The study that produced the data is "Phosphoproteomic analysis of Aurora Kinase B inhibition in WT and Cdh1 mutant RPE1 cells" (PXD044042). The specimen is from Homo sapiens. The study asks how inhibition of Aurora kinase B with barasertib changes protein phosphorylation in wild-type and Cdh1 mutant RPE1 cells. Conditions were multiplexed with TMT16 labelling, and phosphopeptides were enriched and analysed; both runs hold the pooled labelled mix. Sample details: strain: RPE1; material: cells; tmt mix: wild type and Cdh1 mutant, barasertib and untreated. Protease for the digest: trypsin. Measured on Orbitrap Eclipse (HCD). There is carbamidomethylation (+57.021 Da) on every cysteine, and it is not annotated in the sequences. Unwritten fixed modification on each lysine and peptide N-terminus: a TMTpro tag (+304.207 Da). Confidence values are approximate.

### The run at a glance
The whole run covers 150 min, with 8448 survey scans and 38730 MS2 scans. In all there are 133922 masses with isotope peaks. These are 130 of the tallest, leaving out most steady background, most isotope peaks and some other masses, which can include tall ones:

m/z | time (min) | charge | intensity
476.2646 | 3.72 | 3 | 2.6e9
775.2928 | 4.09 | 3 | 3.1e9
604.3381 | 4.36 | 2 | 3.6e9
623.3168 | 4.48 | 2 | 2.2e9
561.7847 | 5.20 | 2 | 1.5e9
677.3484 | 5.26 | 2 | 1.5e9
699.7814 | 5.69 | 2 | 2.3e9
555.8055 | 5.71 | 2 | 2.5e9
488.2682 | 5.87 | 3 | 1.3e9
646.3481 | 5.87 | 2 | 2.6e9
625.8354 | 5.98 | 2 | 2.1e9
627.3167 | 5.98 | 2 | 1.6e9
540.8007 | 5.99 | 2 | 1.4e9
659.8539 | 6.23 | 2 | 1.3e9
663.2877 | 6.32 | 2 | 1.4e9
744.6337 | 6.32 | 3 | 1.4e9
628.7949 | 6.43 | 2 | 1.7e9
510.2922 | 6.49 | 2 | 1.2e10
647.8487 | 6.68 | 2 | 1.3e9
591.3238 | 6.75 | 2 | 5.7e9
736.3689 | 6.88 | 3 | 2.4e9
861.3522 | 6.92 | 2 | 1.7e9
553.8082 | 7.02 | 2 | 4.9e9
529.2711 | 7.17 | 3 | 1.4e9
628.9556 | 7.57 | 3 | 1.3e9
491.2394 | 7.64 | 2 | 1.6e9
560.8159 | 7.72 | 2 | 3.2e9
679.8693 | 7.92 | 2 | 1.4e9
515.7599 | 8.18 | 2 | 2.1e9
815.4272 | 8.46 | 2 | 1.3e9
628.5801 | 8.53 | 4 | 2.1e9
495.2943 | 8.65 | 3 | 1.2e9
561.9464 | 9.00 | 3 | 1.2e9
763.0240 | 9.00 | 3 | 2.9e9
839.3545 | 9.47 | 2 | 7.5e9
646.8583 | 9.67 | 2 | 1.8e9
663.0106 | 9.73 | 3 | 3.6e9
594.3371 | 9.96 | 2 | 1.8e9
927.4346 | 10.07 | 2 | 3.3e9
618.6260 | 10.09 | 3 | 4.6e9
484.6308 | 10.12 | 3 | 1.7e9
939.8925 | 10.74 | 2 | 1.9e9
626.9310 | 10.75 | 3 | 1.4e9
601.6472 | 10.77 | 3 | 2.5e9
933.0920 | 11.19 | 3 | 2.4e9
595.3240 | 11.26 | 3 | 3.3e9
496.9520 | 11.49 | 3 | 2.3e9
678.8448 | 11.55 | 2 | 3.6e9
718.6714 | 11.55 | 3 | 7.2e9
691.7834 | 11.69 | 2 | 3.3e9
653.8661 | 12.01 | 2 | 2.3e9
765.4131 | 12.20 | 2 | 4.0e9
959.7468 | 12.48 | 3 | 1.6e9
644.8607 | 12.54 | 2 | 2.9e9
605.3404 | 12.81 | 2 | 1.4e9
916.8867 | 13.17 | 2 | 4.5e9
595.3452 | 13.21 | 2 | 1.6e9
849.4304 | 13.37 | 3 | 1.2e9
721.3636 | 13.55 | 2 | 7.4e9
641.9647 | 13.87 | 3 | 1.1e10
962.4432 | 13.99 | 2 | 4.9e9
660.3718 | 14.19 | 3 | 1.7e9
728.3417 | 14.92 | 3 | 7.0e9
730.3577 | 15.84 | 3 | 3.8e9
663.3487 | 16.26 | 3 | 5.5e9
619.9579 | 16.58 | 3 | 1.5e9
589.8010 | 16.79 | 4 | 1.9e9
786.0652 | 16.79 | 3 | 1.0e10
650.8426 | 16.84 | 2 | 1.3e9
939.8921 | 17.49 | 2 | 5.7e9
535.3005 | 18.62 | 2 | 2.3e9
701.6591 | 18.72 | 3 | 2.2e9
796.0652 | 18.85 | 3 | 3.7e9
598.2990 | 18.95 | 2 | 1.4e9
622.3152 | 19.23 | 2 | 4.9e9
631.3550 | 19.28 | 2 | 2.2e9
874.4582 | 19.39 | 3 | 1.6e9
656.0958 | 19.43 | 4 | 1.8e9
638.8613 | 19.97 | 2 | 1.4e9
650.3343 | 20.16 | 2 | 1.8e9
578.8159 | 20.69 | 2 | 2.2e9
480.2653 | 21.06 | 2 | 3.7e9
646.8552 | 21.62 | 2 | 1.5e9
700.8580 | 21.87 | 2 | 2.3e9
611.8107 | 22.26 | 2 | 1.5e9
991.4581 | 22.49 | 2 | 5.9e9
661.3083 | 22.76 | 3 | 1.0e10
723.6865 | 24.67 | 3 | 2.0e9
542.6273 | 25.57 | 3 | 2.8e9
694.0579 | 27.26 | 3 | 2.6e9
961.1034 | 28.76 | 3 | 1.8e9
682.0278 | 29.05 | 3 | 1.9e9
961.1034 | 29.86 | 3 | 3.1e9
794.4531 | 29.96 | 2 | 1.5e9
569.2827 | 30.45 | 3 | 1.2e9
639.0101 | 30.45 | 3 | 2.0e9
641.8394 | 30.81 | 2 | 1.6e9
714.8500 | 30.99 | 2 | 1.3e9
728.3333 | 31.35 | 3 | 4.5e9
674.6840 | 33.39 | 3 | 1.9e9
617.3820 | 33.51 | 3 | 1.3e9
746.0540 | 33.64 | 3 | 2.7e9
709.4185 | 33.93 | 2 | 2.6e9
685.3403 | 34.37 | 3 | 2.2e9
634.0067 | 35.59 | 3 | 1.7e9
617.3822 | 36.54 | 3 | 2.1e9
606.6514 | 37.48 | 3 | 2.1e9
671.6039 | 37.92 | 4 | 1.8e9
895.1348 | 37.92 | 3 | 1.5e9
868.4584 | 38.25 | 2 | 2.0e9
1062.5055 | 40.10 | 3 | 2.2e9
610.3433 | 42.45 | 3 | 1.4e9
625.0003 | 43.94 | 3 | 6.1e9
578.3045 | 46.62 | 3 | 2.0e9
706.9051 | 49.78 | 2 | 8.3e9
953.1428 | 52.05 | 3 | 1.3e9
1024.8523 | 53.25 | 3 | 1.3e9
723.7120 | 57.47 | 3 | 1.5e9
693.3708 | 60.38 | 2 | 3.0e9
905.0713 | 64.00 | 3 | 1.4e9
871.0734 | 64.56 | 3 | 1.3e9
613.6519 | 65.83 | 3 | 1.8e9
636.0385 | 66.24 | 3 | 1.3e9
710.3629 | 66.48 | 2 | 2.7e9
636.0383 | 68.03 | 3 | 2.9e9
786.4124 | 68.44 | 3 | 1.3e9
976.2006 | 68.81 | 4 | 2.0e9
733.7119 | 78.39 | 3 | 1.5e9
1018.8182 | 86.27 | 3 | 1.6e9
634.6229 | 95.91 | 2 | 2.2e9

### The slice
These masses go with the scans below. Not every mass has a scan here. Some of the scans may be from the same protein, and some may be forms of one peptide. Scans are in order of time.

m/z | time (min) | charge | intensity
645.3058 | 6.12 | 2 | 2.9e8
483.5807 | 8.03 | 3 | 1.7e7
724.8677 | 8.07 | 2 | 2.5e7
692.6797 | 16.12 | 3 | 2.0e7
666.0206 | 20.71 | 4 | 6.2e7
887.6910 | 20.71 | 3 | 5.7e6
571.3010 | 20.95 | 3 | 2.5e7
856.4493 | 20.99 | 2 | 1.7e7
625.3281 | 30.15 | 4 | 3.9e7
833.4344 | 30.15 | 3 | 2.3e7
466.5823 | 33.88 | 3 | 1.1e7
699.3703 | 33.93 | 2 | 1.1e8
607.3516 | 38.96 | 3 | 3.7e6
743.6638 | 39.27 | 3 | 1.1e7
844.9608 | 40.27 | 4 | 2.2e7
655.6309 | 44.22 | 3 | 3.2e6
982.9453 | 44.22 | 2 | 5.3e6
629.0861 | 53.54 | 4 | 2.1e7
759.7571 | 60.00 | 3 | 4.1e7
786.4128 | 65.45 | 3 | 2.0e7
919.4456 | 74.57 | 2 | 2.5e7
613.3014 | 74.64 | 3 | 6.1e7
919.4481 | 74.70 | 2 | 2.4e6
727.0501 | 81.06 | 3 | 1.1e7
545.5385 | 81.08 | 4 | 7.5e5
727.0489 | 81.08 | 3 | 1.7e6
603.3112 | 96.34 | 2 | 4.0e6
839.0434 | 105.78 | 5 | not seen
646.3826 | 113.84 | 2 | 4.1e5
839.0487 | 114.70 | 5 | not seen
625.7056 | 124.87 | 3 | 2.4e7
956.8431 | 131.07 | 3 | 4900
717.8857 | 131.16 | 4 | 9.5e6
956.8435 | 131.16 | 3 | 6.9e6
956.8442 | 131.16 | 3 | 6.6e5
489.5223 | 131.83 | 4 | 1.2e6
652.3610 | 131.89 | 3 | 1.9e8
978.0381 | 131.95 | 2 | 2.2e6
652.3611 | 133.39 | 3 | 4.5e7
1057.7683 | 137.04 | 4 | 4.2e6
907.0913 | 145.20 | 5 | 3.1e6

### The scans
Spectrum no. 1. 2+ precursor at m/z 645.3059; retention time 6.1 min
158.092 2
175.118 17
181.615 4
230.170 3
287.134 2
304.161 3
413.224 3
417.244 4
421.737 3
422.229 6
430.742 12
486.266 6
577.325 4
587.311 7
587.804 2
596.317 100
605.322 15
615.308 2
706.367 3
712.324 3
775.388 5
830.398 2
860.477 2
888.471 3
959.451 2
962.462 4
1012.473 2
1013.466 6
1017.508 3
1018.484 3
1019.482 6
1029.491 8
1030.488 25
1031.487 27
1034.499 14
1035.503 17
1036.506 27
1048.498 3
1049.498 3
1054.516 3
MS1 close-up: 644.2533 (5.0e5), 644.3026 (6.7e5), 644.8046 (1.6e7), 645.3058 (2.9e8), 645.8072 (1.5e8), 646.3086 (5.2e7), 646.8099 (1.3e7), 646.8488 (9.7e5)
Labelled peaks: y1+ (175.118), y2+ (304.161), y3+ (417.244), b3+ (577.325), b4+ (706.367), y1-NH3+ (158.092), y2-NH3+ (287.134), y4-H3PO4+ (486.266), y5-H3PO4+ (615.308), y7-H3PO4+ (830.398), b5-H3PO4+ (775.388), b6-H3PO4+ (888.471), b7-H3PO4+ (1017.508), prec-H3PO4++ (596.317)
Possible sequences:
* GTNES(+79.97)LER | firm, 99%
From: Vimentin (VIM, P08670) (or a close relative)

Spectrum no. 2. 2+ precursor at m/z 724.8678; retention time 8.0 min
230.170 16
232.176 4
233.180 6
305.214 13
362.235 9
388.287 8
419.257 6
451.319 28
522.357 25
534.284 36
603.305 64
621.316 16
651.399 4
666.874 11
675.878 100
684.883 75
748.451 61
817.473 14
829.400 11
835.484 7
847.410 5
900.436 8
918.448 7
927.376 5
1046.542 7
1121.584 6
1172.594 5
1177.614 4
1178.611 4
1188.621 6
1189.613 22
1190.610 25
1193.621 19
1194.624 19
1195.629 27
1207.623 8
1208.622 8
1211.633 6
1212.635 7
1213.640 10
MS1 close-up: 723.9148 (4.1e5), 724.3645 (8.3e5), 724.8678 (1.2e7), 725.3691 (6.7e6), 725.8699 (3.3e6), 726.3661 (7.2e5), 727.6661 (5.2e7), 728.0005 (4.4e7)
Labelled peaks: y1+ (451.319), y2+ (522.357), y3+ (651.399), y4+ (748.451), b1+ (362.235), b2+ (419.257), b3+ (534.284), b6+ (927.376), y5-H3PO4+ (817.473), b4-H3PO4+ (603.305), b6-H3PO4+ (829.400), b7-H3PO4+ (900.436), prec-H3PO4++ (675.878), cleaved tag (305.214)
Possible sequences:
* GGDS(+79.97)PEAK | firm, 99%
From: Epidermal growth factor receptor kinase substrate 8-like protein 2 (EPS8L2, Q9H6S3)

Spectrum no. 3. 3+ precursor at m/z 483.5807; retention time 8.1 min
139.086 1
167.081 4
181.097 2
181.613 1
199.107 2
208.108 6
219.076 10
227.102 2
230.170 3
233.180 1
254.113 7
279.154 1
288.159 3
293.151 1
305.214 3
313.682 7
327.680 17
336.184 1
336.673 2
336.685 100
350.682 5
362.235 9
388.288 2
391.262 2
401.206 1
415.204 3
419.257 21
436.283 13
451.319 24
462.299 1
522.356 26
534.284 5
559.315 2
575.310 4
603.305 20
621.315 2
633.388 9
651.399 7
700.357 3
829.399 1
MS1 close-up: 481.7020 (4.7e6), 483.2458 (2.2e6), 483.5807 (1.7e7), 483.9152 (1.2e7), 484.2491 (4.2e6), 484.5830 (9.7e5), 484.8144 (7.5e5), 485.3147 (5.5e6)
The same neutral mass as scan 2, in a different charge state and at about the same time. Shared peaks include that scan's b1+, b2+, b3+, y1+, y2+ and y3+.
Labelled peaks: y1+ (451.319), y2+ (522.356), y3+ (651.399), b1+ (362.235), b2+ (419.257), b3+ (534.284), y3-H2O+ (633.388), b4-H3PO4+ (603.305), b5-H3PO4+ (700.357), b6-H3PO4+ (829.399), a2+ (391.262), cleaved tag (305.214)
Possible sequences:
* GGDS(+79.97)PEAK | firm, 99%
From: Epidermal growth factor receptor kinase substrate 8-like protein 2 (EPS8L2, Q9H6S3)

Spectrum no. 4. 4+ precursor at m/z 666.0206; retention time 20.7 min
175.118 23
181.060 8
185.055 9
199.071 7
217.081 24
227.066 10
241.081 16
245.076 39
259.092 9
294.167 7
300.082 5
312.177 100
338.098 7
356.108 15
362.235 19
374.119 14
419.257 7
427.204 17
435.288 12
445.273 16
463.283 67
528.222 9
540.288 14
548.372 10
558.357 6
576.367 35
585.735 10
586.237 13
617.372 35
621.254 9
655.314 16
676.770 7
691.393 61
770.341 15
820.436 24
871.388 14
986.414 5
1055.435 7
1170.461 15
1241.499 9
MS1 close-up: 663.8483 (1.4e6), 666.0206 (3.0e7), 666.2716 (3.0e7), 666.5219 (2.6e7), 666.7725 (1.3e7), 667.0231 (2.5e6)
Labelled peaks: y1+ (175.118), y2+ (312.177), y3+ (427.204), y4+ (540.288), y5+ (655.314), y6+ (770.341), y7+ (871.388), y8+ (986.414), b1+ (362.235), b2+ (463.283), b3+ (576.367), b4+ (691.393), b5+ (820.436), y2-H2O+ (294.167), y9-H3PO4+ (1055.435), y9-H3PO4++ (528.222), y10-H3PO4+ (1170.461), y10-H3PO4++ (585.735), y11-H3PO4+ (1241.499), y11-H3PO4++ (621.254), b2-H2O+ (445.273), b3-H2O+ (558.357), a2+ (435.288), a3+ (548.372), int DT-H2O (199.071), int DT (217.081), int DE-H2O (227.066), int EE-H2O (241.081), int DE (245.076), int EE (259.092), int DEE-H2O (356.108), int DEE (374.119), y10-H3PO4++ M+1 (586.237)
Possible sequences:
* GTLDEEDEEADS(+79.97)DTDDIDHR | firm, 99%
From: GPN-loop GTPase 1 (GPN1, Q9HCN4)

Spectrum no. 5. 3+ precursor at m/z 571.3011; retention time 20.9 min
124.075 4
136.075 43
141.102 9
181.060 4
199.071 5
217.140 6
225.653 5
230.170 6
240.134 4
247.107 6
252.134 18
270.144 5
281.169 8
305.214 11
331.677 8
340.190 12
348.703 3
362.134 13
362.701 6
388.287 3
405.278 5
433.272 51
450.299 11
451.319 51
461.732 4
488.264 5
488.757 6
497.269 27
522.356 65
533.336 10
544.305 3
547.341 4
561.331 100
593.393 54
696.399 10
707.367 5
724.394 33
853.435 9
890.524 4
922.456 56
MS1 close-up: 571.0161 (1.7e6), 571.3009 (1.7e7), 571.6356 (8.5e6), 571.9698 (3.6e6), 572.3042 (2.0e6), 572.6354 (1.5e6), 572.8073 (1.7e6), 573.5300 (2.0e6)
Labelled peaks: y1+ (451.319), y2+ (522.356), y3+ (593.393), b1+ (433.272), b2+ (561.331), b3+ (724.394), b4+ (853.435), y6-H3PO4+ (890.524), b2-NH3+ (544.305), b3-NH3+ (707.367), b5-H3PO4+ (922.456), a1+ (405.278), a2+ (533.336), a3+ (696.399), immonium Y (136.075), cleaved tag (305.214)
Possible sequences:
* QQYES(+79.97)VAAK | firm, 99%
From: Vimentin (VIM, P08670)

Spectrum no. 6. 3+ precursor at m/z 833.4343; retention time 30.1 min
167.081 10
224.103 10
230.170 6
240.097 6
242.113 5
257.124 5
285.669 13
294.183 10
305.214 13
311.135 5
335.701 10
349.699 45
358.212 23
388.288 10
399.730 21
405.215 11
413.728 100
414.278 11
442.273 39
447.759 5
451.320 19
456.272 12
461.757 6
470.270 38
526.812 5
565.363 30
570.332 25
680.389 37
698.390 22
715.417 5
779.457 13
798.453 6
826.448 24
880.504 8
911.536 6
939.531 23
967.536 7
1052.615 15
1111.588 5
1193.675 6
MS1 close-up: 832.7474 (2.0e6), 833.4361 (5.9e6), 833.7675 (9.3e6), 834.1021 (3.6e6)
Labelled peaks: y1+ (451.320), y2+ (565.363), y3+ (680.389), y4+ (779.457), y5+ (880.504), y6+ (967.536), y8+ (1111.588), b1+ (442.273), b2+ (570.332), b2++ (285.669), b3+ (698.390), b3++ (349.699), b4+ (826.448), b4++ (413.728), b5+ (939.531), b5++ (470.270), b6+ (1052.615), b6++ (526.812), b4-NH3++ (405.215), b5-NH3++ (461.757), a1+ (414.278), a4+ (798.453), a5+ (911.536), int PGS-H2O (224.103), int PGS (242.113), int QQ (257.124), cleaved tag (305.214)
Possible sequences:
* HQQQLLAS(+79.97)PGSSTVDNK | good, 95%
From: Exportin-4 (XPO4, Q9C0E2)

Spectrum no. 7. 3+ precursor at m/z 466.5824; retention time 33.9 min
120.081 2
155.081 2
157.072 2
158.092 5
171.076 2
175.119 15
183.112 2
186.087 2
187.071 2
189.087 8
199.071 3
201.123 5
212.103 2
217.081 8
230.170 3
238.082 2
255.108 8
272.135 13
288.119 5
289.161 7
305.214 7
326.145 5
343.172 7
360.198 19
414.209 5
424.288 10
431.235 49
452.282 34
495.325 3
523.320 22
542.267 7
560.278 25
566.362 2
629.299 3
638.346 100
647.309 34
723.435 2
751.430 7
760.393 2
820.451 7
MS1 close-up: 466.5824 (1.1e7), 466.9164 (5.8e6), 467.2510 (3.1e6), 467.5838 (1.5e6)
Labelled peaks: y1+ (175.119), y2+ (289.161), y3+ (360.198), y4+ (431.235), y5+ (560.278), y6+ (647.309), y7+ (760.393), b1+ (452.282), b2+ (523.320), b3+ (638.346), b4+ (751.430), y1-NH3+ (158.092), y2-NH3+ (272.135), y3-NH3+ (343.172), y4-NH3+ (414.209), y5-H2O+ (542.267), y6-H2O+ (629.299), b5-H2O+ (820.451), a1+ (424.288), a2+ (495.325), a4+ (723.435), int LS-H2O (183.112), int AN (186.087), int AD (187.071), int SE-CO (189.087), int SE-H2O (199.071), int LS (201.123), int SE (217.081), int SEA (288.119), immonium F (120.081), cleaved tag (305.214)
Possible sequences:
* FADLSEAANR | firm, 99%
From: Vimentin (VIM, P08670)

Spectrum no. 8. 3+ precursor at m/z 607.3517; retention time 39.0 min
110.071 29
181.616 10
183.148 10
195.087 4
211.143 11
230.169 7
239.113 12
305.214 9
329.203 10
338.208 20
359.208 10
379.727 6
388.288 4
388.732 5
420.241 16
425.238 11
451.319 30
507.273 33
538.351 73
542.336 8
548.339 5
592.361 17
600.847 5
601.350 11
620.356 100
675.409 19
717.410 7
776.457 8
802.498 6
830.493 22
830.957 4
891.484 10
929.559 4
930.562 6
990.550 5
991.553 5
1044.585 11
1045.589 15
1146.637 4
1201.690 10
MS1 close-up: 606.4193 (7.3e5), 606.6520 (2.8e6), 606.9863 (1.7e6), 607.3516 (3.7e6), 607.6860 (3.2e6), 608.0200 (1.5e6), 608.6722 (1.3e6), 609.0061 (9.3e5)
Labelled peaks: y1+ (451.319), y2+ (538.351), y3+ (675.409), y3++ (338.208), y4+ (776.457), y4++ (388.732), y5+ (891.484), y6+ (990.550), y8++ (600.847), b1+ (420.241), b2+ (507.273), b3+ (620.356), b4+ (717.410), b5+ (830.493), b6+ (929.559), b7+ (1044.585), y3-H2O++ (329.203), y4-H2O++ (379.727), a3+ (592.361), a5+ (802.498), prec-H2O+++ (601.350), int LP-CO (183.148), int LP (211.143), int TH (239.113), int PLVD (425.238), immonium H (110.071), cleaved tag (305.214), y6+ M+1 (991.553)
Possible sequences:
* DSLPLVDTHSK | firm, 99%
From: Vimentin (VIM, P08670)

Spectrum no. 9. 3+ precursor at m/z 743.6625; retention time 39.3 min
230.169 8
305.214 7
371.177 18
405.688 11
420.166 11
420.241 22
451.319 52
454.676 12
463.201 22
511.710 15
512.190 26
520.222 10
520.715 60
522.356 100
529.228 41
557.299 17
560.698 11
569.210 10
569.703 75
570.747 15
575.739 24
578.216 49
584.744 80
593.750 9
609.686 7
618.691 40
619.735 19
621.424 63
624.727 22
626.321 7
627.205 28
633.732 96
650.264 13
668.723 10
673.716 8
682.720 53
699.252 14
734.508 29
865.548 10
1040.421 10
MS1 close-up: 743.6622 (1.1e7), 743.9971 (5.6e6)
Labelled peaks: y1+ (451.319), y2+ (522.356), y3+ (621.424), y4+ (734.508), y5+ (865.548), b1+ (420.241), b2+ (557.299), b4++ (420.166), b7++ (618.691), b8++ (682.720), b3-H3PO4+ (626.321), b4-H3PO4++ (371.177), b5-H3PO4++ (454.676), b6-H3PO4++ (512.190), b7-H3PO4++ (569.703), b7-H2O++ (609.686), b8-H3PO4++ (633.732), b8-H2O++ (673.716), b9-H3PO4++ (699.252), cleaved tag (305.214)
Possible sequences:
* DHS(+79.97)DS(+79.97)DDQMLVAK | firm, 99%
From: G patch domain-containing protein 2 (GPATCH2, Q9NW75)

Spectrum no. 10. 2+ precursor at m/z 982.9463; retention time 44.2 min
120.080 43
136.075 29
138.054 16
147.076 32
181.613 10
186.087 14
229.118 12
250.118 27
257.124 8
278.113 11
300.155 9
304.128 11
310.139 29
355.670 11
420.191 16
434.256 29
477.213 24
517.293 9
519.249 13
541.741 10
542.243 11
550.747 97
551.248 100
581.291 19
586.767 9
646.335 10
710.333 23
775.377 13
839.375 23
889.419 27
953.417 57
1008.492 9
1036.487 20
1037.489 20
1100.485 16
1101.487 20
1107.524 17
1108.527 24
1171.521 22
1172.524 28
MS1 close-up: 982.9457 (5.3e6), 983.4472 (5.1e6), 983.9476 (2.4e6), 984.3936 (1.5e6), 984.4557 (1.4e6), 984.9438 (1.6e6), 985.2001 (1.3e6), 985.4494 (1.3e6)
Labelled peaks: y1+ (147.076), y2+ (310.139), b1+ (434.256), b2+ (581.291), b3+ (710.333), b4+ (839.375), b5+ (953.417), b6+ (1100.485), b7+ (1171.521), b2-CH4SO+ (517.293), b3-CH4SO+ (646.335), b4-CH4SO+ (775.377), b5-CH4SO+ (889.419), b6-CH4SO+ (1036.487), b7-CH4SO+ (1107.524), int AAN (257.124), int AVE (300.155), immonium F (120.080), immonium Y (136.075), b6-CH4SO+ M+1 (1037.489), b6+ M+1 (1101.487), b7+ M+1 (1172.524)
Possible sequences:
* EM(+15.99)EENFAVEAANYQ | firm, 99%
From: Vimentin (VIM, P08670)

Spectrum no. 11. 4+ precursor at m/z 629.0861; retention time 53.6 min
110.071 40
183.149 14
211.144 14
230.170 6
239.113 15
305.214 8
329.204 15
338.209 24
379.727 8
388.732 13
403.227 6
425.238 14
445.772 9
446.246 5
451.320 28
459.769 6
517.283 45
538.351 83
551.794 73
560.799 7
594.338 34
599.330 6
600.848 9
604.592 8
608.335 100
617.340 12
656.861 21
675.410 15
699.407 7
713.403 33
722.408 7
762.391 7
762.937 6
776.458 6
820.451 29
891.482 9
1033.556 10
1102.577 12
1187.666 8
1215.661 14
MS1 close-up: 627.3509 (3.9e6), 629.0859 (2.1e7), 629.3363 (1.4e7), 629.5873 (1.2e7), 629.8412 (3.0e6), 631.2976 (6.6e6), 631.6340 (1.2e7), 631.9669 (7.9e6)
Against scan 8, the neutral mass is about 693.28 Da heavier. The peaks in common include that scan's y1+, y2+, y3+, y3++, y4+, y4++, y5+ and y8++.
Labelled peaks: y1+ (451.320), y2+ (538.351), y3+ (675.410), y3++ (338.209), y4+ (776.458), y4++ (388.732), y5+ (891.482), y5++ (446.246), y8++ (600.848), b4++ (403.227), b5++ (459.769), b6+ (1033.556), b6++ (517.283), b10++ (762.391), y3-H2O++ (329.204), y4-H2O++ (379.727), b7-H3PO4+ (1102.577), b7-H3PO4++ (551.794), b8-H3PO4+ (1215.661), b8-H3PO4++ (608.335), b9-H3PO4++ (656.861), b10-H3PO4++ (713.403), b11-H3PO4++ (762.937), b12-H3PO4++ (820.451), prec-H3PO4++++ (604.592), int LP-CO (183.149), int LP (211.144), int TH (239.113), int PLVD (425.238), immonium H (110.071), cleaved tag (305.214)
Possible sequences:
* RETNLDS(+79.97)LPLVDTHSK | firm, 99%
From: Vimentin (VIM, P08670)

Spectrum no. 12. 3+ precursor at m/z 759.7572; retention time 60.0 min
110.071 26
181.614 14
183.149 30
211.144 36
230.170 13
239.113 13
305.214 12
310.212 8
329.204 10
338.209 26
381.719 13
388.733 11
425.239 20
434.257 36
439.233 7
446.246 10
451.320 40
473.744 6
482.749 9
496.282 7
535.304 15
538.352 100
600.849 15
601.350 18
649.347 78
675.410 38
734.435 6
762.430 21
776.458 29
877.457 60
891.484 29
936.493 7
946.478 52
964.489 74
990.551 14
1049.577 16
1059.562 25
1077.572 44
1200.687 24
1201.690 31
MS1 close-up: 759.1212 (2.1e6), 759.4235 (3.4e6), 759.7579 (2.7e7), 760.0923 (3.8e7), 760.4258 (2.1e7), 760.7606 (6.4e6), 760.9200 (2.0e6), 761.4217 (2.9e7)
Relative to scan 8, this peptide measures about 457.22 Da heavier. Shared peaks include that scan's y2+, y3+, y3++, y4+, y4++, y5+, y6+ and y8++. Shifted by that mass: scan 8's b1+ to 877.457 (b5+ here), b2+ to 964.489 (b6+ here), b3+ to 1077.572 (b7+ here).
Labelled peaks: y1+ (451.320), y2+ (538.352), y3+ (675.410), y3++ (338.209), y4+ (776.458), y4++ (388.733), y5+ (891.484), y5++ (446.246), y6+ (990.551), y8+ (1200.687), y8++ (600.849), b1+ (434.257), b2+ (535.304), b3+ (649.347), b4+ (762.430), b5+ (877.457), b6+ (964.489), b7+ (1077.572), y3-H2O++ (329.204), b6-H2O+ (946.478), b7-H2O+ (1059.562), a4+ (734.435), a6+ (936.493), a7+ (1049.577), int LP-CO (183.149), int LP (211.144), int TH (239.113), int PLV (310.212), int PLVD (425.239), immonium H (110.071), cleaved tag (305.214), y8++ M+1 (601.350), y8+ M+1 (1201.690)
Possible sequences:
* ETNLDSLPLVDTHSK | firm, 99%
From: Vimentin (VIM, P08670)

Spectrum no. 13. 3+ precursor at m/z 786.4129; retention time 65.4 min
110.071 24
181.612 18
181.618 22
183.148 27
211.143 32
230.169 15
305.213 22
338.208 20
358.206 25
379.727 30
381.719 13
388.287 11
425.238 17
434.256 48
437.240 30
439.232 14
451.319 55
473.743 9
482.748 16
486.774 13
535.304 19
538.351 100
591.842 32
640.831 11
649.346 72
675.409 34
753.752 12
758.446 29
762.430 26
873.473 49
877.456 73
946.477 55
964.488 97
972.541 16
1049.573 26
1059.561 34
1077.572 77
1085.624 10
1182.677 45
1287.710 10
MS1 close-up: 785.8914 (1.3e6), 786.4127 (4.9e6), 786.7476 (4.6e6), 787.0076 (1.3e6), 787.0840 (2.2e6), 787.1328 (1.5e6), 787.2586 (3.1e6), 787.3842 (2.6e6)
Against scan 12, this peptide measures about 79.97 Da heavier. Shared peaks include that scan's b4+, b5+, b6+, b7+, y1+, y2+, y3+ and y3++. Moved by the same mass, divided by the ion's charge: that scan's y8++ to 640.831.
Labelled peaks: y1+ (451.319), y2+ (538.351), y3+ (675.409), y3++ (338.208), y8++ (640.831), b1+ (434.256), b2+ (535.304), b3+ (649.346), b4+ (762.430), b5+ (877.456), b6+ (964.488), b7+ (1077.572), b9+ (1287.710), y4-H3PO4+ (758.446), y4-H3PO4++ (379.727), y5-H3PO4+ (873.473), y5-H3PO4++ (437.240), y6-H3PO4+ (972.541), y6-H3PO4++ (486.774), y7-H3PO4+ (1085.624), y8-H3PO4+ (1182.677), y8-H3PO4++ (591.842), b6-H2O+ (946.477), b7-H2O+ (1059.561), a7+ (1049.573), prec-H3PO4+++ (753.752), int LP-CO (183.148), int LP (211.143), int PLVD (425.238), immonium H (110.071), cleaved tag (305.213)
Possible sequences:
* ETNLDSLPLVDT(+79.97)HSK | firm, 99%
From: Vimentin (VIM, P08670)

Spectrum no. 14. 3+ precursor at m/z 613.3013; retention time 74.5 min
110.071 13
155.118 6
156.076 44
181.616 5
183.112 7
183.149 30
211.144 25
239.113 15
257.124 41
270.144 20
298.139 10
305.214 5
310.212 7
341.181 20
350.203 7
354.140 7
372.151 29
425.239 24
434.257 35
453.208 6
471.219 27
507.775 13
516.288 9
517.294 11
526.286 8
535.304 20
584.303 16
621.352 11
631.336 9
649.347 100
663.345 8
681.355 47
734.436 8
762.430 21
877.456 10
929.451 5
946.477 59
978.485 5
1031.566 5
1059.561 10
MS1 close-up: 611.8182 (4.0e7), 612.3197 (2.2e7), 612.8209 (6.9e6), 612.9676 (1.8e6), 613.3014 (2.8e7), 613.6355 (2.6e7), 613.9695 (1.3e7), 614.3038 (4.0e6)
Against scan 13, the neutral mass is about 519.33 Da lighter. Shared peaks include that scan's b1+, b2+, b3+, b4+ and b5+. Moved by the same mass: scan 13's y3+ to 156.076 (y1+ here).
Labelled peaks: y1+ (156.076), y2+ (257.124), y3+ (372.151), y4+ (471.219), y5+ (584.303), y6+ (681.355), y6++ (341.181), b1+ (434.257), b2+ (535.304), b3+ (649.347), b4+ (762.430), b5+ (877.456), y2-H2O+ (239.113), y3-H2O+ (354.140), y4-H2O+ (453.208), y6-H2O+ (663.345), y9-H3PO4+ (978.485), b2-H2O+ (517.294), b3-H2O+ (631.336), b6-H3PO4+ (946.477), b7-H3PO4+ (1059.561), a3+ (621.352), a4+ (734.436), int LP-CO (183.149), int LP (211.144), int PLV (310.212), int PLVD (425.239), int PLVDT (526.286), immonium H (110.071), cleaved tag (305.214)
Possible sequences:
* ETNLDS(+79.97)LPLVDTH | firm, 99%
From: Vimentin (VIM, P08670)

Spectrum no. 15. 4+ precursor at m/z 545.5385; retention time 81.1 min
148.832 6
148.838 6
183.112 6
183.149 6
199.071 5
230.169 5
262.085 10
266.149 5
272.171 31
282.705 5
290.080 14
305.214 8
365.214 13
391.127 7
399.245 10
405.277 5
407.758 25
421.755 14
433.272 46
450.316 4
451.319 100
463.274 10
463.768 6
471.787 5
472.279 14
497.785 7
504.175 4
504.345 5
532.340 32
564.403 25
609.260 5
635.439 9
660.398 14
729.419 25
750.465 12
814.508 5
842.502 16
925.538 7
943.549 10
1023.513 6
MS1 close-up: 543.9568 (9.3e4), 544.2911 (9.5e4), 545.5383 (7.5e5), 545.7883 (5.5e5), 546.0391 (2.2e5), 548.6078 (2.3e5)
Labelled peaks: y1+ (451.319), y2+ (564.403), y2++ (282.705), y3+ (635.439), y4+ (750.465), b1+ (433.272), b2+ (532.340), b3+ (660.398), b4-H3PO4+ (729.419), b5-H3PO4+ (842.502), b6-H3PO4+ (943.549), b6-H2O+ (1023.513), a1+ (405.277), a2+ (504.345), int TC (262.085), int CE (290.080), int TCE (391.127), int CEVD (504.175), cleaved tag (305.214)
Possible sequences:
* QVQS(+79.97)LTCEVDALK | firm, 99%
From: Vimentin (VIM, P08670)

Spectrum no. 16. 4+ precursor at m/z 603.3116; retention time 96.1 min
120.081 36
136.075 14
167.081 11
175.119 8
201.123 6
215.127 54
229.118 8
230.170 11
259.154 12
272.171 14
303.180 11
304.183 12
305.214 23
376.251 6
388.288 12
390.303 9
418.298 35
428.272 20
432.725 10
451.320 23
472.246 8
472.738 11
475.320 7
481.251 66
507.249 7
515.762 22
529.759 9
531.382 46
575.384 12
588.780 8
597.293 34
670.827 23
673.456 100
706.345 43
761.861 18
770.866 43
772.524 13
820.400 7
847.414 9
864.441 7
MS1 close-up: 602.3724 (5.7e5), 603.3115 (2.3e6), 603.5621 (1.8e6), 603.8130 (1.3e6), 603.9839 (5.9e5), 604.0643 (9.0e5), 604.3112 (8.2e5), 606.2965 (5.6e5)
Labelled peaks: y1+ (175.119), y2+ (272.171), y3+ (428.272), y7+ (864.441), y7++ (432.725), y8++ (481.251), b1+ (418.298), b2+ (531.382), b4+ (673.456), b5+ (772.524), y7-NH3+ (847.414), y8-H2O++ (472.246), y8-NH3++ (472.738), y9-H3PO4++ (515.762), y10-H3PO4++ (597.293), y11-H3PO4++ (670.827), y12-H3PO4++ (706.345), y13-H3PO4++ (770.866), y14-H3PO4++ (820.400), a1+ (390.303), int VE-CO (201.123), int VE (229.118), immonium F (120.081), immonium Y (136.075), cleaved tag (305.214)
Possible sequences:
* LLAAVEAFYS(+79.97)PPSHDRPR | firm, 99%
From: Calcium homeostasis endoplasmic reticulum protein (CHERP, Q8IWX8)

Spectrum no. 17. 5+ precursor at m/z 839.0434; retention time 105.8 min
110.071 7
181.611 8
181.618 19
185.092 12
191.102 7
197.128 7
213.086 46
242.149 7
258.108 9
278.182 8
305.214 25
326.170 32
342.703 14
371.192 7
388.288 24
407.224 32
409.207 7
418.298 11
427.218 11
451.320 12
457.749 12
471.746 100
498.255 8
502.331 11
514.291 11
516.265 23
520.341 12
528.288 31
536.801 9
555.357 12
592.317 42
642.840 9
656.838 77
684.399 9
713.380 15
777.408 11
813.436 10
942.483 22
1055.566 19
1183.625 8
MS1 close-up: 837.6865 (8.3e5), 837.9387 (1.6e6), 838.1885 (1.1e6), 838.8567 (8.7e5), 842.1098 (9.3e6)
Labelled peaks: y2+ (191.102), y5+ (516.265), b1+ (418.298), b2+ (555.357), b2++ (278.182), b3+ (684.399), b3++ (342.703), b4+ (813.436), b4++ (407.224), b5+ (942.483), b5++ (471.746), b6+ (1055.566), b6++ (528.288), b7+ (1183.625), b7++ (592.317), b8++ (656.838), b9++ (713.380), b10++ (777.408), y5-H2O+ (498.255), int PD-CO (185.092), int PD (213.086), int IQ (242.149), int QE (258.108), int PDL (326.170), int EIQ (371.192), int PDLT (427.218), int SK-H2O (502.331), int SK (520.341), immonium H (110.071), cleaved tag (305.214)
Possible sequences:
* LHEEEIQELQAQIQEQHVQIDVDVSKPDLTA | good, 90%
From: Vimentin (VIM, P08670)

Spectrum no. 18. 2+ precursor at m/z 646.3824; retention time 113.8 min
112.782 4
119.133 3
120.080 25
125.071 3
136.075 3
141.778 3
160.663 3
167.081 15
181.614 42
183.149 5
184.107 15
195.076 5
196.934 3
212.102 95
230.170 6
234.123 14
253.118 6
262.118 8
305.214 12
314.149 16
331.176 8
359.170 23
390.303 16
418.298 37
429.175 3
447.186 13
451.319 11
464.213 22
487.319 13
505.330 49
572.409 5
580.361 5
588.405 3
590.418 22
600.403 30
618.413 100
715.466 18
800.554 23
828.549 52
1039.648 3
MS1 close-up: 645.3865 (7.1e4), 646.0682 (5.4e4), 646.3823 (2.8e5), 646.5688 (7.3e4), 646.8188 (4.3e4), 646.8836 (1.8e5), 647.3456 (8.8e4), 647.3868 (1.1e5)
Labelled peaks: y2+ (253.118), y4+ (464.213), b1+ (418.298), b2+ (505.330), b3+ (618.413), b4+ (715.466), b5+ (828.549), b7+ (1039.648), y4-NH3+ (447.186), b2-H2O+ (487.319), b3-H2O+ (600.403), a1+ (390.303), a3+ (590.418), a5+ (800.554), int PN-CO (184.107), int PN (212.102), int NF-CO (234.123), int NF (262.118), int PNF (359.170), immonium F (120.080), cleaved tag (305.214)
Possible sequences:
* ISLPLPNFS | firm, 99%
From: Vimentin (VIM, P08670)

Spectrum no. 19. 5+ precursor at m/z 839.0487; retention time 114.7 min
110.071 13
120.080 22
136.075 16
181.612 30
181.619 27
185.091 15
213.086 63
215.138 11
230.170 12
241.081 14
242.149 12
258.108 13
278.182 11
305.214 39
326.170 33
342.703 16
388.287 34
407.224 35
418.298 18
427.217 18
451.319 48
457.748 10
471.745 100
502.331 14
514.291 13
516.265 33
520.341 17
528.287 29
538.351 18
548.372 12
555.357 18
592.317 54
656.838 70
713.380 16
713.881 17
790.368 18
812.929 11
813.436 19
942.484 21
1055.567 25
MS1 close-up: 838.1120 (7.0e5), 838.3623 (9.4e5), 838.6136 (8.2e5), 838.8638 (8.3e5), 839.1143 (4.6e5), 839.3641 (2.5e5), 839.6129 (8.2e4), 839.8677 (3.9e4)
Same precursor as scan 17, but 9 min later. Recurring here: that scan's b5+, b5++, b6+, b6++, b7++, b8++, b9++ and y5+.
Labelled peaks: y5+ (516.265), b1+ (418.298), b2+ (555.357), b2++ (278.182), b3++ (342.703), b4+ (813.436), b4++ (407.224), b5+ (942.484), b5++ (471.745), b6+ (1055.567), b6++ (528.287), b7++ (592.317), b8++ (656.838), b9++ (713.380), b11++ (812.929), int PD-CO (185.091), int PD (213.086), int LT (215.138), int IQ (242.149), int QE (258.108), int PDL (326.170), int PDLT (427.217), int SK-H2O (502.331), int SK (520.341), immonium H (110.071), cleaved tag (305.214), b9++ M+1 (713.881)
Possible sequences:
* LHEEEIQELQAQIQEQHVQIDVDVSKPDLTA | good, 90%
From: Vimentin (VIM, P08670)

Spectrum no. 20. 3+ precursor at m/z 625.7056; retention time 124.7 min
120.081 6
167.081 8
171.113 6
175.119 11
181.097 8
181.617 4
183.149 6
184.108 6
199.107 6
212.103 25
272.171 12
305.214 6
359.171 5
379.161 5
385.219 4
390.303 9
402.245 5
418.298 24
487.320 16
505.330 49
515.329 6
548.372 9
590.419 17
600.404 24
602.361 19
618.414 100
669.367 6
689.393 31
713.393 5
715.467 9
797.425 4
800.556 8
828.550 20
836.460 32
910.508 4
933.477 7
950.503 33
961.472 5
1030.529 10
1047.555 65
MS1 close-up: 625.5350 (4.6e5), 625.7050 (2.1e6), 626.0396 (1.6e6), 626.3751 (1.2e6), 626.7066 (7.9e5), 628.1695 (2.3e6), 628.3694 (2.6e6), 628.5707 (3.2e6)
Against scan 18, the neutral mass is about 583.34 Da heavier. The peaks in common include that scan's b1+, b2+, b3+, b4+ and b5+. Shifted by that mass: scan 18's y2+ to 836.460 (y7+ here), y4+ to 1047.555 (y9+ here).
Labelled peaks: y1+ (175.119), y3+ (402.245), y4+ (515.329), y5+ (602.361), y6+ (689.393), y7+ (836.460), y8+ (950.503), y9+ (1047.555), b1+ (418.298), b2+ (505.330), b3+ (618.414), b4+ (715.467), b5+ (828.550), y3-NH3+ (385.219), y8-NH3+ (933.477), y9-NH3+ (1030.529), b2-H2O+ (487.320), b3-H2O+ (600.404), a1+ (390.303), a3+ (590.419), a5+ (800.556), int PN-CO (184.108), int PN (212.103), int PNF (359.171), immonium F (120.081), cleaved tag (305.214)
Possible sequences:
* ISLPLPNFSSLNLR | firm, 99%
From: Vimentin (VIM, P08670)

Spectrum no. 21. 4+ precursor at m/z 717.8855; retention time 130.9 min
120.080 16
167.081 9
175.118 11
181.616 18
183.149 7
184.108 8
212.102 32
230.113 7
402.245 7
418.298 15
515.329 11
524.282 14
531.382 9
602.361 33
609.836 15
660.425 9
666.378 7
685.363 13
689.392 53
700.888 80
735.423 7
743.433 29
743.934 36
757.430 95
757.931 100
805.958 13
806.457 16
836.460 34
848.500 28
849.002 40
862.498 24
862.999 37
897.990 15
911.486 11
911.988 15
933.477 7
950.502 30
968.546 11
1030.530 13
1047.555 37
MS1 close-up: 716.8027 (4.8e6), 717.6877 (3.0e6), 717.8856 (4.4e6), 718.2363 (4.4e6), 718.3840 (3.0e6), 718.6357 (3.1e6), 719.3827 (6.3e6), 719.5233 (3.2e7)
Compared with scan 20, this peptide measures about 993.42 Da heavier. Shared peaks include scan 20's y1+, y3+, y4+, y5+, y6+, y7+, y8+ and y9+.
Labelled peaks: y1+ (175.118), y3+ (402.245), y4+ (515.329), y5+ (602.361), y6+ (689.392), y7+ (836.460), y8+ (950.502), y9+ (1047.555), y9++ (524.282), b1+ (418.298), b2+ (531.382), b3+ (660.425), b8++ (609.836), b9++ (666.378), b13++ (911.486), y8-NH3+ (933.477), y9-NH3+ (1030.530), b10-H3PO4++ (700.888), b11-H3PO4++ (757.430), b12-H3PO4++ (805.958), b13-H3PO4++ (862.498), int PN-CO (184.108), int PN (212.102), immonium F (120.080), b11-H3PO4++ M+1 (757.931), b12-H3PO4++ M+1 (806.457), b13-H3PO4++ M+1 (862.999), b13++ M+1 (911.988)
Possible sequences:
* LLEGEESRIS(+79.97)LPLPNFSSLNLR | good, 95%
From: Vimentin (VIM, P08670)

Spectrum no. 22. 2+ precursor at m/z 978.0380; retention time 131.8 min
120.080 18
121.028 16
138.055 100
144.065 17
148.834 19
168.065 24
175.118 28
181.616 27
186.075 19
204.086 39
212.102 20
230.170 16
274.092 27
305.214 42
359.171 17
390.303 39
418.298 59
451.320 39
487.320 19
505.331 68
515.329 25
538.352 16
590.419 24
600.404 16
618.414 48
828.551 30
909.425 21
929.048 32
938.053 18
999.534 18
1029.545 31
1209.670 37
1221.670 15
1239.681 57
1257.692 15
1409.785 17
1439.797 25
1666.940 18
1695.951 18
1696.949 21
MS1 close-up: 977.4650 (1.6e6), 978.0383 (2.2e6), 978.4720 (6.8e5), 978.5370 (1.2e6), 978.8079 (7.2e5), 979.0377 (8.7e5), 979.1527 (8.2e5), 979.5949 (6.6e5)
Against scan 20, this peptide measures about 79.97 Da heavier. The peaks in common include scan 20's b1+, b2+, b3+, b5+, y1+ and y4+.
Labelled peaks: y1+ (175.118), y4+ (515.329), b1+ (418.298), b2+ (505.331), b3+ (618.414), b5+ (828.551), y9-H3PO4+ (1029.545), y11-H3PO4+ (1239.681), y13-H3PO4+ (1439.797), b2-H2O+ (487.320), b3-H2O+ (600.404), a1+ (390.303), a3+ (590.419), prec-H3PO4++ (929.048), int PN (212.102), int PNF (359.171), immonium F (120.080), cleaved tag (305.214)
Possible sequences:
* ISLPLPNFSS(+79.97)LNLR | tentative, 60%
* ISLPLPNFS(+79.97)SLNLR | speculative, 25%
These differ only in where the modification sits.
From: Vimentin (VIM, P08670)

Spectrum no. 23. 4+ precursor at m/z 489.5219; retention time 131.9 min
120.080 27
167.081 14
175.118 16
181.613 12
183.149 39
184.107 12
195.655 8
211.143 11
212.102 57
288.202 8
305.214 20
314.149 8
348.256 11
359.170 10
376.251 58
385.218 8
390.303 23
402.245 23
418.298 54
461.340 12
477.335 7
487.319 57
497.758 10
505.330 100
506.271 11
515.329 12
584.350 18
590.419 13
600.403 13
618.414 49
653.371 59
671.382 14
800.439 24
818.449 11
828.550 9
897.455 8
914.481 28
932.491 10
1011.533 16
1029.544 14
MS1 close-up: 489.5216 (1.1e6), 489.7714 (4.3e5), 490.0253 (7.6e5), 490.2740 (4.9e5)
Relative to scan 20, this peptide measures about 79.96 Da heavier. Recurring here: scan 20's b1+, b2+, b3+, b5+, y1+, y3+ and y4+.
Labelled peaks: y1+ (175.118), y2+ (288.202), y3+ (402.245), y4+ (515.329), b1+ (418.298), b2+ (505.330), b3+ (618.414), b5+ (828.550), y3-NH3+ (385.218), y5-H3PO4+ (584.350), y6-H3PO4+ (671.382), y7-H3PO4+ (818.449), y8-H3PO4+ (932.491), y9-H3PO4+ (1029.544), b2-H2O+ (487.319), b3-H2O+ (600.403), a1+ (390.303), a2+ (477.335), a3+ (590.419), int LP-CO (183.149), int PN-CO (184.107), int LP (211.143), int PN (212.102), int PNF (359.170), immonium F (120.080), cleaved tag (305.214)
Possible sequences:
* ISLPLPNFSS(+79.97)LNLR | good, 90%
* ISLPLPNFS(+79.97)SLNLR | speculative, 5%
These differ only in where the modification sits.
From: Vimentin (VIM, P08670)

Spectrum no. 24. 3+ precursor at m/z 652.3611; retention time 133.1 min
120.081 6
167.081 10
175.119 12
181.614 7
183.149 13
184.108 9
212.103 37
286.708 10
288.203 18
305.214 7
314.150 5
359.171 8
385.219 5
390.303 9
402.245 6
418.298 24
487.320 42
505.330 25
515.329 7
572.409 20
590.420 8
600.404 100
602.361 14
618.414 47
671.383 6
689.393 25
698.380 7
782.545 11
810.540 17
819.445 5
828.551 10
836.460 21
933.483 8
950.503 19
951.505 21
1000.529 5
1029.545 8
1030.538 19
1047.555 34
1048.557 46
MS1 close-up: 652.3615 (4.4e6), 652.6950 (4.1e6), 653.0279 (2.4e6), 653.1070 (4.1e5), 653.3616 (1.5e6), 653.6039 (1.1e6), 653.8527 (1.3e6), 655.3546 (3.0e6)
Same neutral mass as scan 23, in a different charge state. A modification may sit on another residue here, which would move the fragments between the two sites. The peaks in common include that scan's b1+, y1+, y2+, y3+ and y4+.
Labelled peaks: y1+ (175.119), y2+ (288.203), y3+ (402.245), y4+ (515.329), y5+ (602.361), y6+ (689.393), y7+ (836.460), y8+ (950.503), y9+ (1047.555), b1+ (418.298), b3+ (698.380), y3-NH3+ (385.219), y6-H2O+ (671.383), y8-NH3+ (933.483), y9-H2O+ (1029.545), y9-NH3+ (1030.538), b2-H3PO4+ (487.320), b3-H3PO4+ (600.404), b5-H3PO4+ (810.540), a1+ (390.303), int PN-CO (184.108), int PN (212.103), int PNF (359.171), immonium F (120.081), cleaved tag (305.214), y8+ M+1 (951.505)
Possible sequences:
* IS(+79.97)LPLPNFSSLNLR | firm, 99%
From: Vimentin (VIM, P08670)

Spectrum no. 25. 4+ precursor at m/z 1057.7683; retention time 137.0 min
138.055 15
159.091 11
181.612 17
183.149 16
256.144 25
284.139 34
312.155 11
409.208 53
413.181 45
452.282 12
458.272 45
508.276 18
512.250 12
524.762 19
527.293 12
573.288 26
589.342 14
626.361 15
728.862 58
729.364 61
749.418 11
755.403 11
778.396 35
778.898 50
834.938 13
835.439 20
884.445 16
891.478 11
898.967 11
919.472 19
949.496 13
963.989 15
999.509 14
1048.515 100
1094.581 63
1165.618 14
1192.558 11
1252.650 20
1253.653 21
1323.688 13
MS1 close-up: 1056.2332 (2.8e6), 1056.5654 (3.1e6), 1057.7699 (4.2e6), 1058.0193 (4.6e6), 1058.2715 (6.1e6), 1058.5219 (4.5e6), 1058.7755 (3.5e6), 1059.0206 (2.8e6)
Labelled peaks: y4+ (458.272), y10+ (1192.558), b1+ (452.282), b2+ (589.342), b5+ (919.472), b6+ (1048.515), b6++ (524.762), b7++ (573.288), b10++ (728.862), b11++ (778.396), b12++ (834.938), b13++ (898.967), y5-H3PO4+ (527.293), y6-H3PO4+ (626.361), y7-H3PO4+ (755.403), y8-H3PO4+ (884.445), y10-H3PO4+ (1094.581), y11-H3PO4+ (1165.618), y12-H3PO4+ (1252.650), b9-H2O+ (1323.688), a5+ (891.478), int PW-CO (256.144), int PW (284.139), int PVD (312.155), int PPVD (409.208), int WEP (413.181), int PPVDV (508.276), int PWEV (512.250), immonium W (159.091), b10++ M+1 (729.364), b11++ M+1 (778.898), b12++ M+1 (835.439), y12-H3PO4+ M+1 (1253.653)
Possible sequences:
* FHSGWEPPVDVLQEAPWEVEGLASAPIEEVS(+79.97)PVSR | firm, 99%
From: Epidermal growth factor receptor kinase substrate 8-like protein 2 (EPS8L2, Q9H6S3)

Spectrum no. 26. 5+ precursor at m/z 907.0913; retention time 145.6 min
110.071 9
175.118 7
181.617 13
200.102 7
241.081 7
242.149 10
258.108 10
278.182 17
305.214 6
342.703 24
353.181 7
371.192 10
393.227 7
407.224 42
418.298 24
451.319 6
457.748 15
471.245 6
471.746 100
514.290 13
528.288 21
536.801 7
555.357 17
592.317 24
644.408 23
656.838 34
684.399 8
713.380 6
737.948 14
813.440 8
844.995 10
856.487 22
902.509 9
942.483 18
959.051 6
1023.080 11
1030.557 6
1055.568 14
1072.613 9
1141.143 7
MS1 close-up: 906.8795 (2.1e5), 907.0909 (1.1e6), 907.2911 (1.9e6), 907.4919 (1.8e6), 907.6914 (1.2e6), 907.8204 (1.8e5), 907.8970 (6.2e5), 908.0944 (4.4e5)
Compared with scan 19, the neutral mass is about 340.21 Da heavier. Shared peaks include scan 19's b4++, b5+, b5++, b6+, b6++, b7++, b8++ and b9++. Shifted by that mass: scan 19's y5+ to 856.487 (y8+ here).
Labelled peaks: y1+ (175.118), y6+ (644.408), y8+ (856.487), y11++ (737.948), y13++ (844.995), y14++ (902.509), y15++ (959.051), y16++ (1023.080), y17++ (1072.613), y18++ (1141.143), b1+ (418.298), b2+ (555.357), b2++ (278.182), b3+ (684.399), b3++ (342.703), b4+ (813.440), b4++ (407.224), b5+ (942.483), b5++ (471.746), b6+ (1055.568), b6++ (528.288), b7++ (592.317), b8++ (656.838), b9++ (713.380), int QA (200.102), int IQ (242.149), int QE (258.108), int EIQ-H2O (353.181), int EIQ (371.192), immonium H (110.071), cleaved tag (305.214)
Possible sequences:
* LHEEEIQELQAQIQEQHVQIDVDVSKPDLTAALR | firm, 99%
From: Vimentin (VIM, P08670)

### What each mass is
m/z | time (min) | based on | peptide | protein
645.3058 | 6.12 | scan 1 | GTNES(+79.97)LER | VIM (or a close relative)
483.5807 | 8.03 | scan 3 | GGDS(+79.97)PEAK | EPS8L2
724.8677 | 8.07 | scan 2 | GGDS(+79.97)PEAK | EPS8L2
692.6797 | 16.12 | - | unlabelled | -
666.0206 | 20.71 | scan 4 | GTLDEEDEEADS(+79.97)DTDDIDHR | GPN1
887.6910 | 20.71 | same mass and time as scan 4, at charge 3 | GTLDEEDEEADS(+79.97)DTDDIDHR | GPN1
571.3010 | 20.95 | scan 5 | QQYES(+79.97)VAAK | VIM
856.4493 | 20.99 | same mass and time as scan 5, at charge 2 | QQYES(+79.97)VAAK | VIM
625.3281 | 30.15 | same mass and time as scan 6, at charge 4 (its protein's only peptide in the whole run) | HQQQLLAS(+79.97)PGSSTVDNK | XPO4 (rests on one peptide)
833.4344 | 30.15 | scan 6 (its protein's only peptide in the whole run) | HQQQLLAS(+79.97)PGSSTVDNK | XPO4 (rests on one peptide)
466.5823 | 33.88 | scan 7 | FADLSEAANR | VIM
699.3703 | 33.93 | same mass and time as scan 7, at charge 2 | FADLSEAANR | VIM
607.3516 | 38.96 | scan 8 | DSLPLVDTHSK | VIM
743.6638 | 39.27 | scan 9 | DHS(+79.97)DS(+79.97)DDQMLVAK | GPATCH2
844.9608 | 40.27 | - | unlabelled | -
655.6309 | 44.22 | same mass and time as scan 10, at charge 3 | EM(+15.99)EENFAVEAANYQ | VIM
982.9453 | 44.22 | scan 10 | EM(+15.99)EENFAVEAANYQ | VIM
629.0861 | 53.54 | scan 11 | RETNLDS(+79.97)LPLVDTHSK | VIM
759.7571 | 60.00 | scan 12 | ETNLDSLPLVDTHSK | VIM
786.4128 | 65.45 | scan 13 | ETNLDSLPLVDT(+79.97)HSK | VIM
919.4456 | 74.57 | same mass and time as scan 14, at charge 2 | ETNLDS(+79.97)LPLVDTH | VIM
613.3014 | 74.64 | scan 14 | ETNLDS(+79.97)LPLVDTH | VIM
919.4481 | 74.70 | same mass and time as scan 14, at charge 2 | ETNLDS(+79.97)LPLVDTH | VIM
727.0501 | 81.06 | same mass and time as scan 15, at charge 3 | QVQS(+79.97)LTCEVDALK | VIM
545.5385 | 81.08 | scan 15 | QVQS(+79.97)LTCEVDALK | VIM
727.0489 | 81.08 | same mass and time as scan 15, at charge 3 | QVQS(+79.97)LTCEVDALK | VIM
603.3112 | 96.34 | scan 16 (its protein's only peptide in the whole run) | LLAAVEAFYS(+79.97)PPSHDRPR | CHERP (rests on one peptide)
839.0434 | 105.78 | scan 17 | LHEEEIQELQAQIQEQHVQIDVDVSKPDLTA | VIM
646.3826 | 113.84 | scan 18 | ISLPLPNFS | VIM
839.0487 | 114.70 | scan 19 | LHEEEIQELQAQIQEQHVQIDVDVSKPDLTA | VIM
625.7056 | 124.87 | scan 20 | ISLPLPNFSSLNLR | VIM
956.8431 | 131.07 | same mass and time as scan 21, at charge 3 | LLEGEESRIS(+79.97)LPLPNFSSLNLR | VIM
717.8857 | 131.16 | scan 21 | LLEGEESRIS(+79.97)LPLPNFSSLNLR | VIM
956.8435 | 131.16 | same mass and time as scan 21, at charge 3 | LLEGEESRIS(+79.97)LPLPNFSSLNLR | VIM
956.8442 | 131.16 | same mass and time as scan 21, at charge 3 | LLEGEESRIS(+79.97)LPLPNFSSLNLR | VIM
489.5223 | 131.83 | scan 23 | ISLPLPNFSS(+79.97)LNLR (site uncertain) | VIM
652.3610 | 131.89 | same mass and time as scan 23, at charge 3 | ISLPLPNFSS(+79.97)LNLR (site uncertain) | VIM
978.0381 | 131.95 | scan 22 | ISLPLPNFSS(+79.97)LNLR (site uncertain) | VIM
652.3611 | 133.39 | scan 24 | IS(+79.97)LPLPNFSSLNLR | VIM
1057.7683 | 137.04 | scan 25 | FHSGWEPPVDVLQEAPWEVEGLASAPIEEVS(+79.97)PVSR | EPS8L2
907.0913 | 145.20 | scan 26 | LHEEEIQELQAQIQEQHVQIDVDVSKPDLTAALR | VIM

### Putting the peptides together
- Scans 1, 5, 7, 8, 10, 11, 12, 13, 14, 15, 17, 18, 19, 20, 21, 22, 23, 24 and 26: 14 peptides of Vimentin (VIM, P08670). These scans cover residues 237-270, 274-282, 295-304, 322-342, 346-359 and 403-439 of its 466 residues. 1 of the peptides could also come from a close relative.
- Scans 2, 3 and 25: 2 peptides of Epidermal growth factor receptor kinase substrate 8-like protein 2 (EPS8L2, Q9H6S3). These scans cover residues 214-221 and 419-453 of its 715 residues.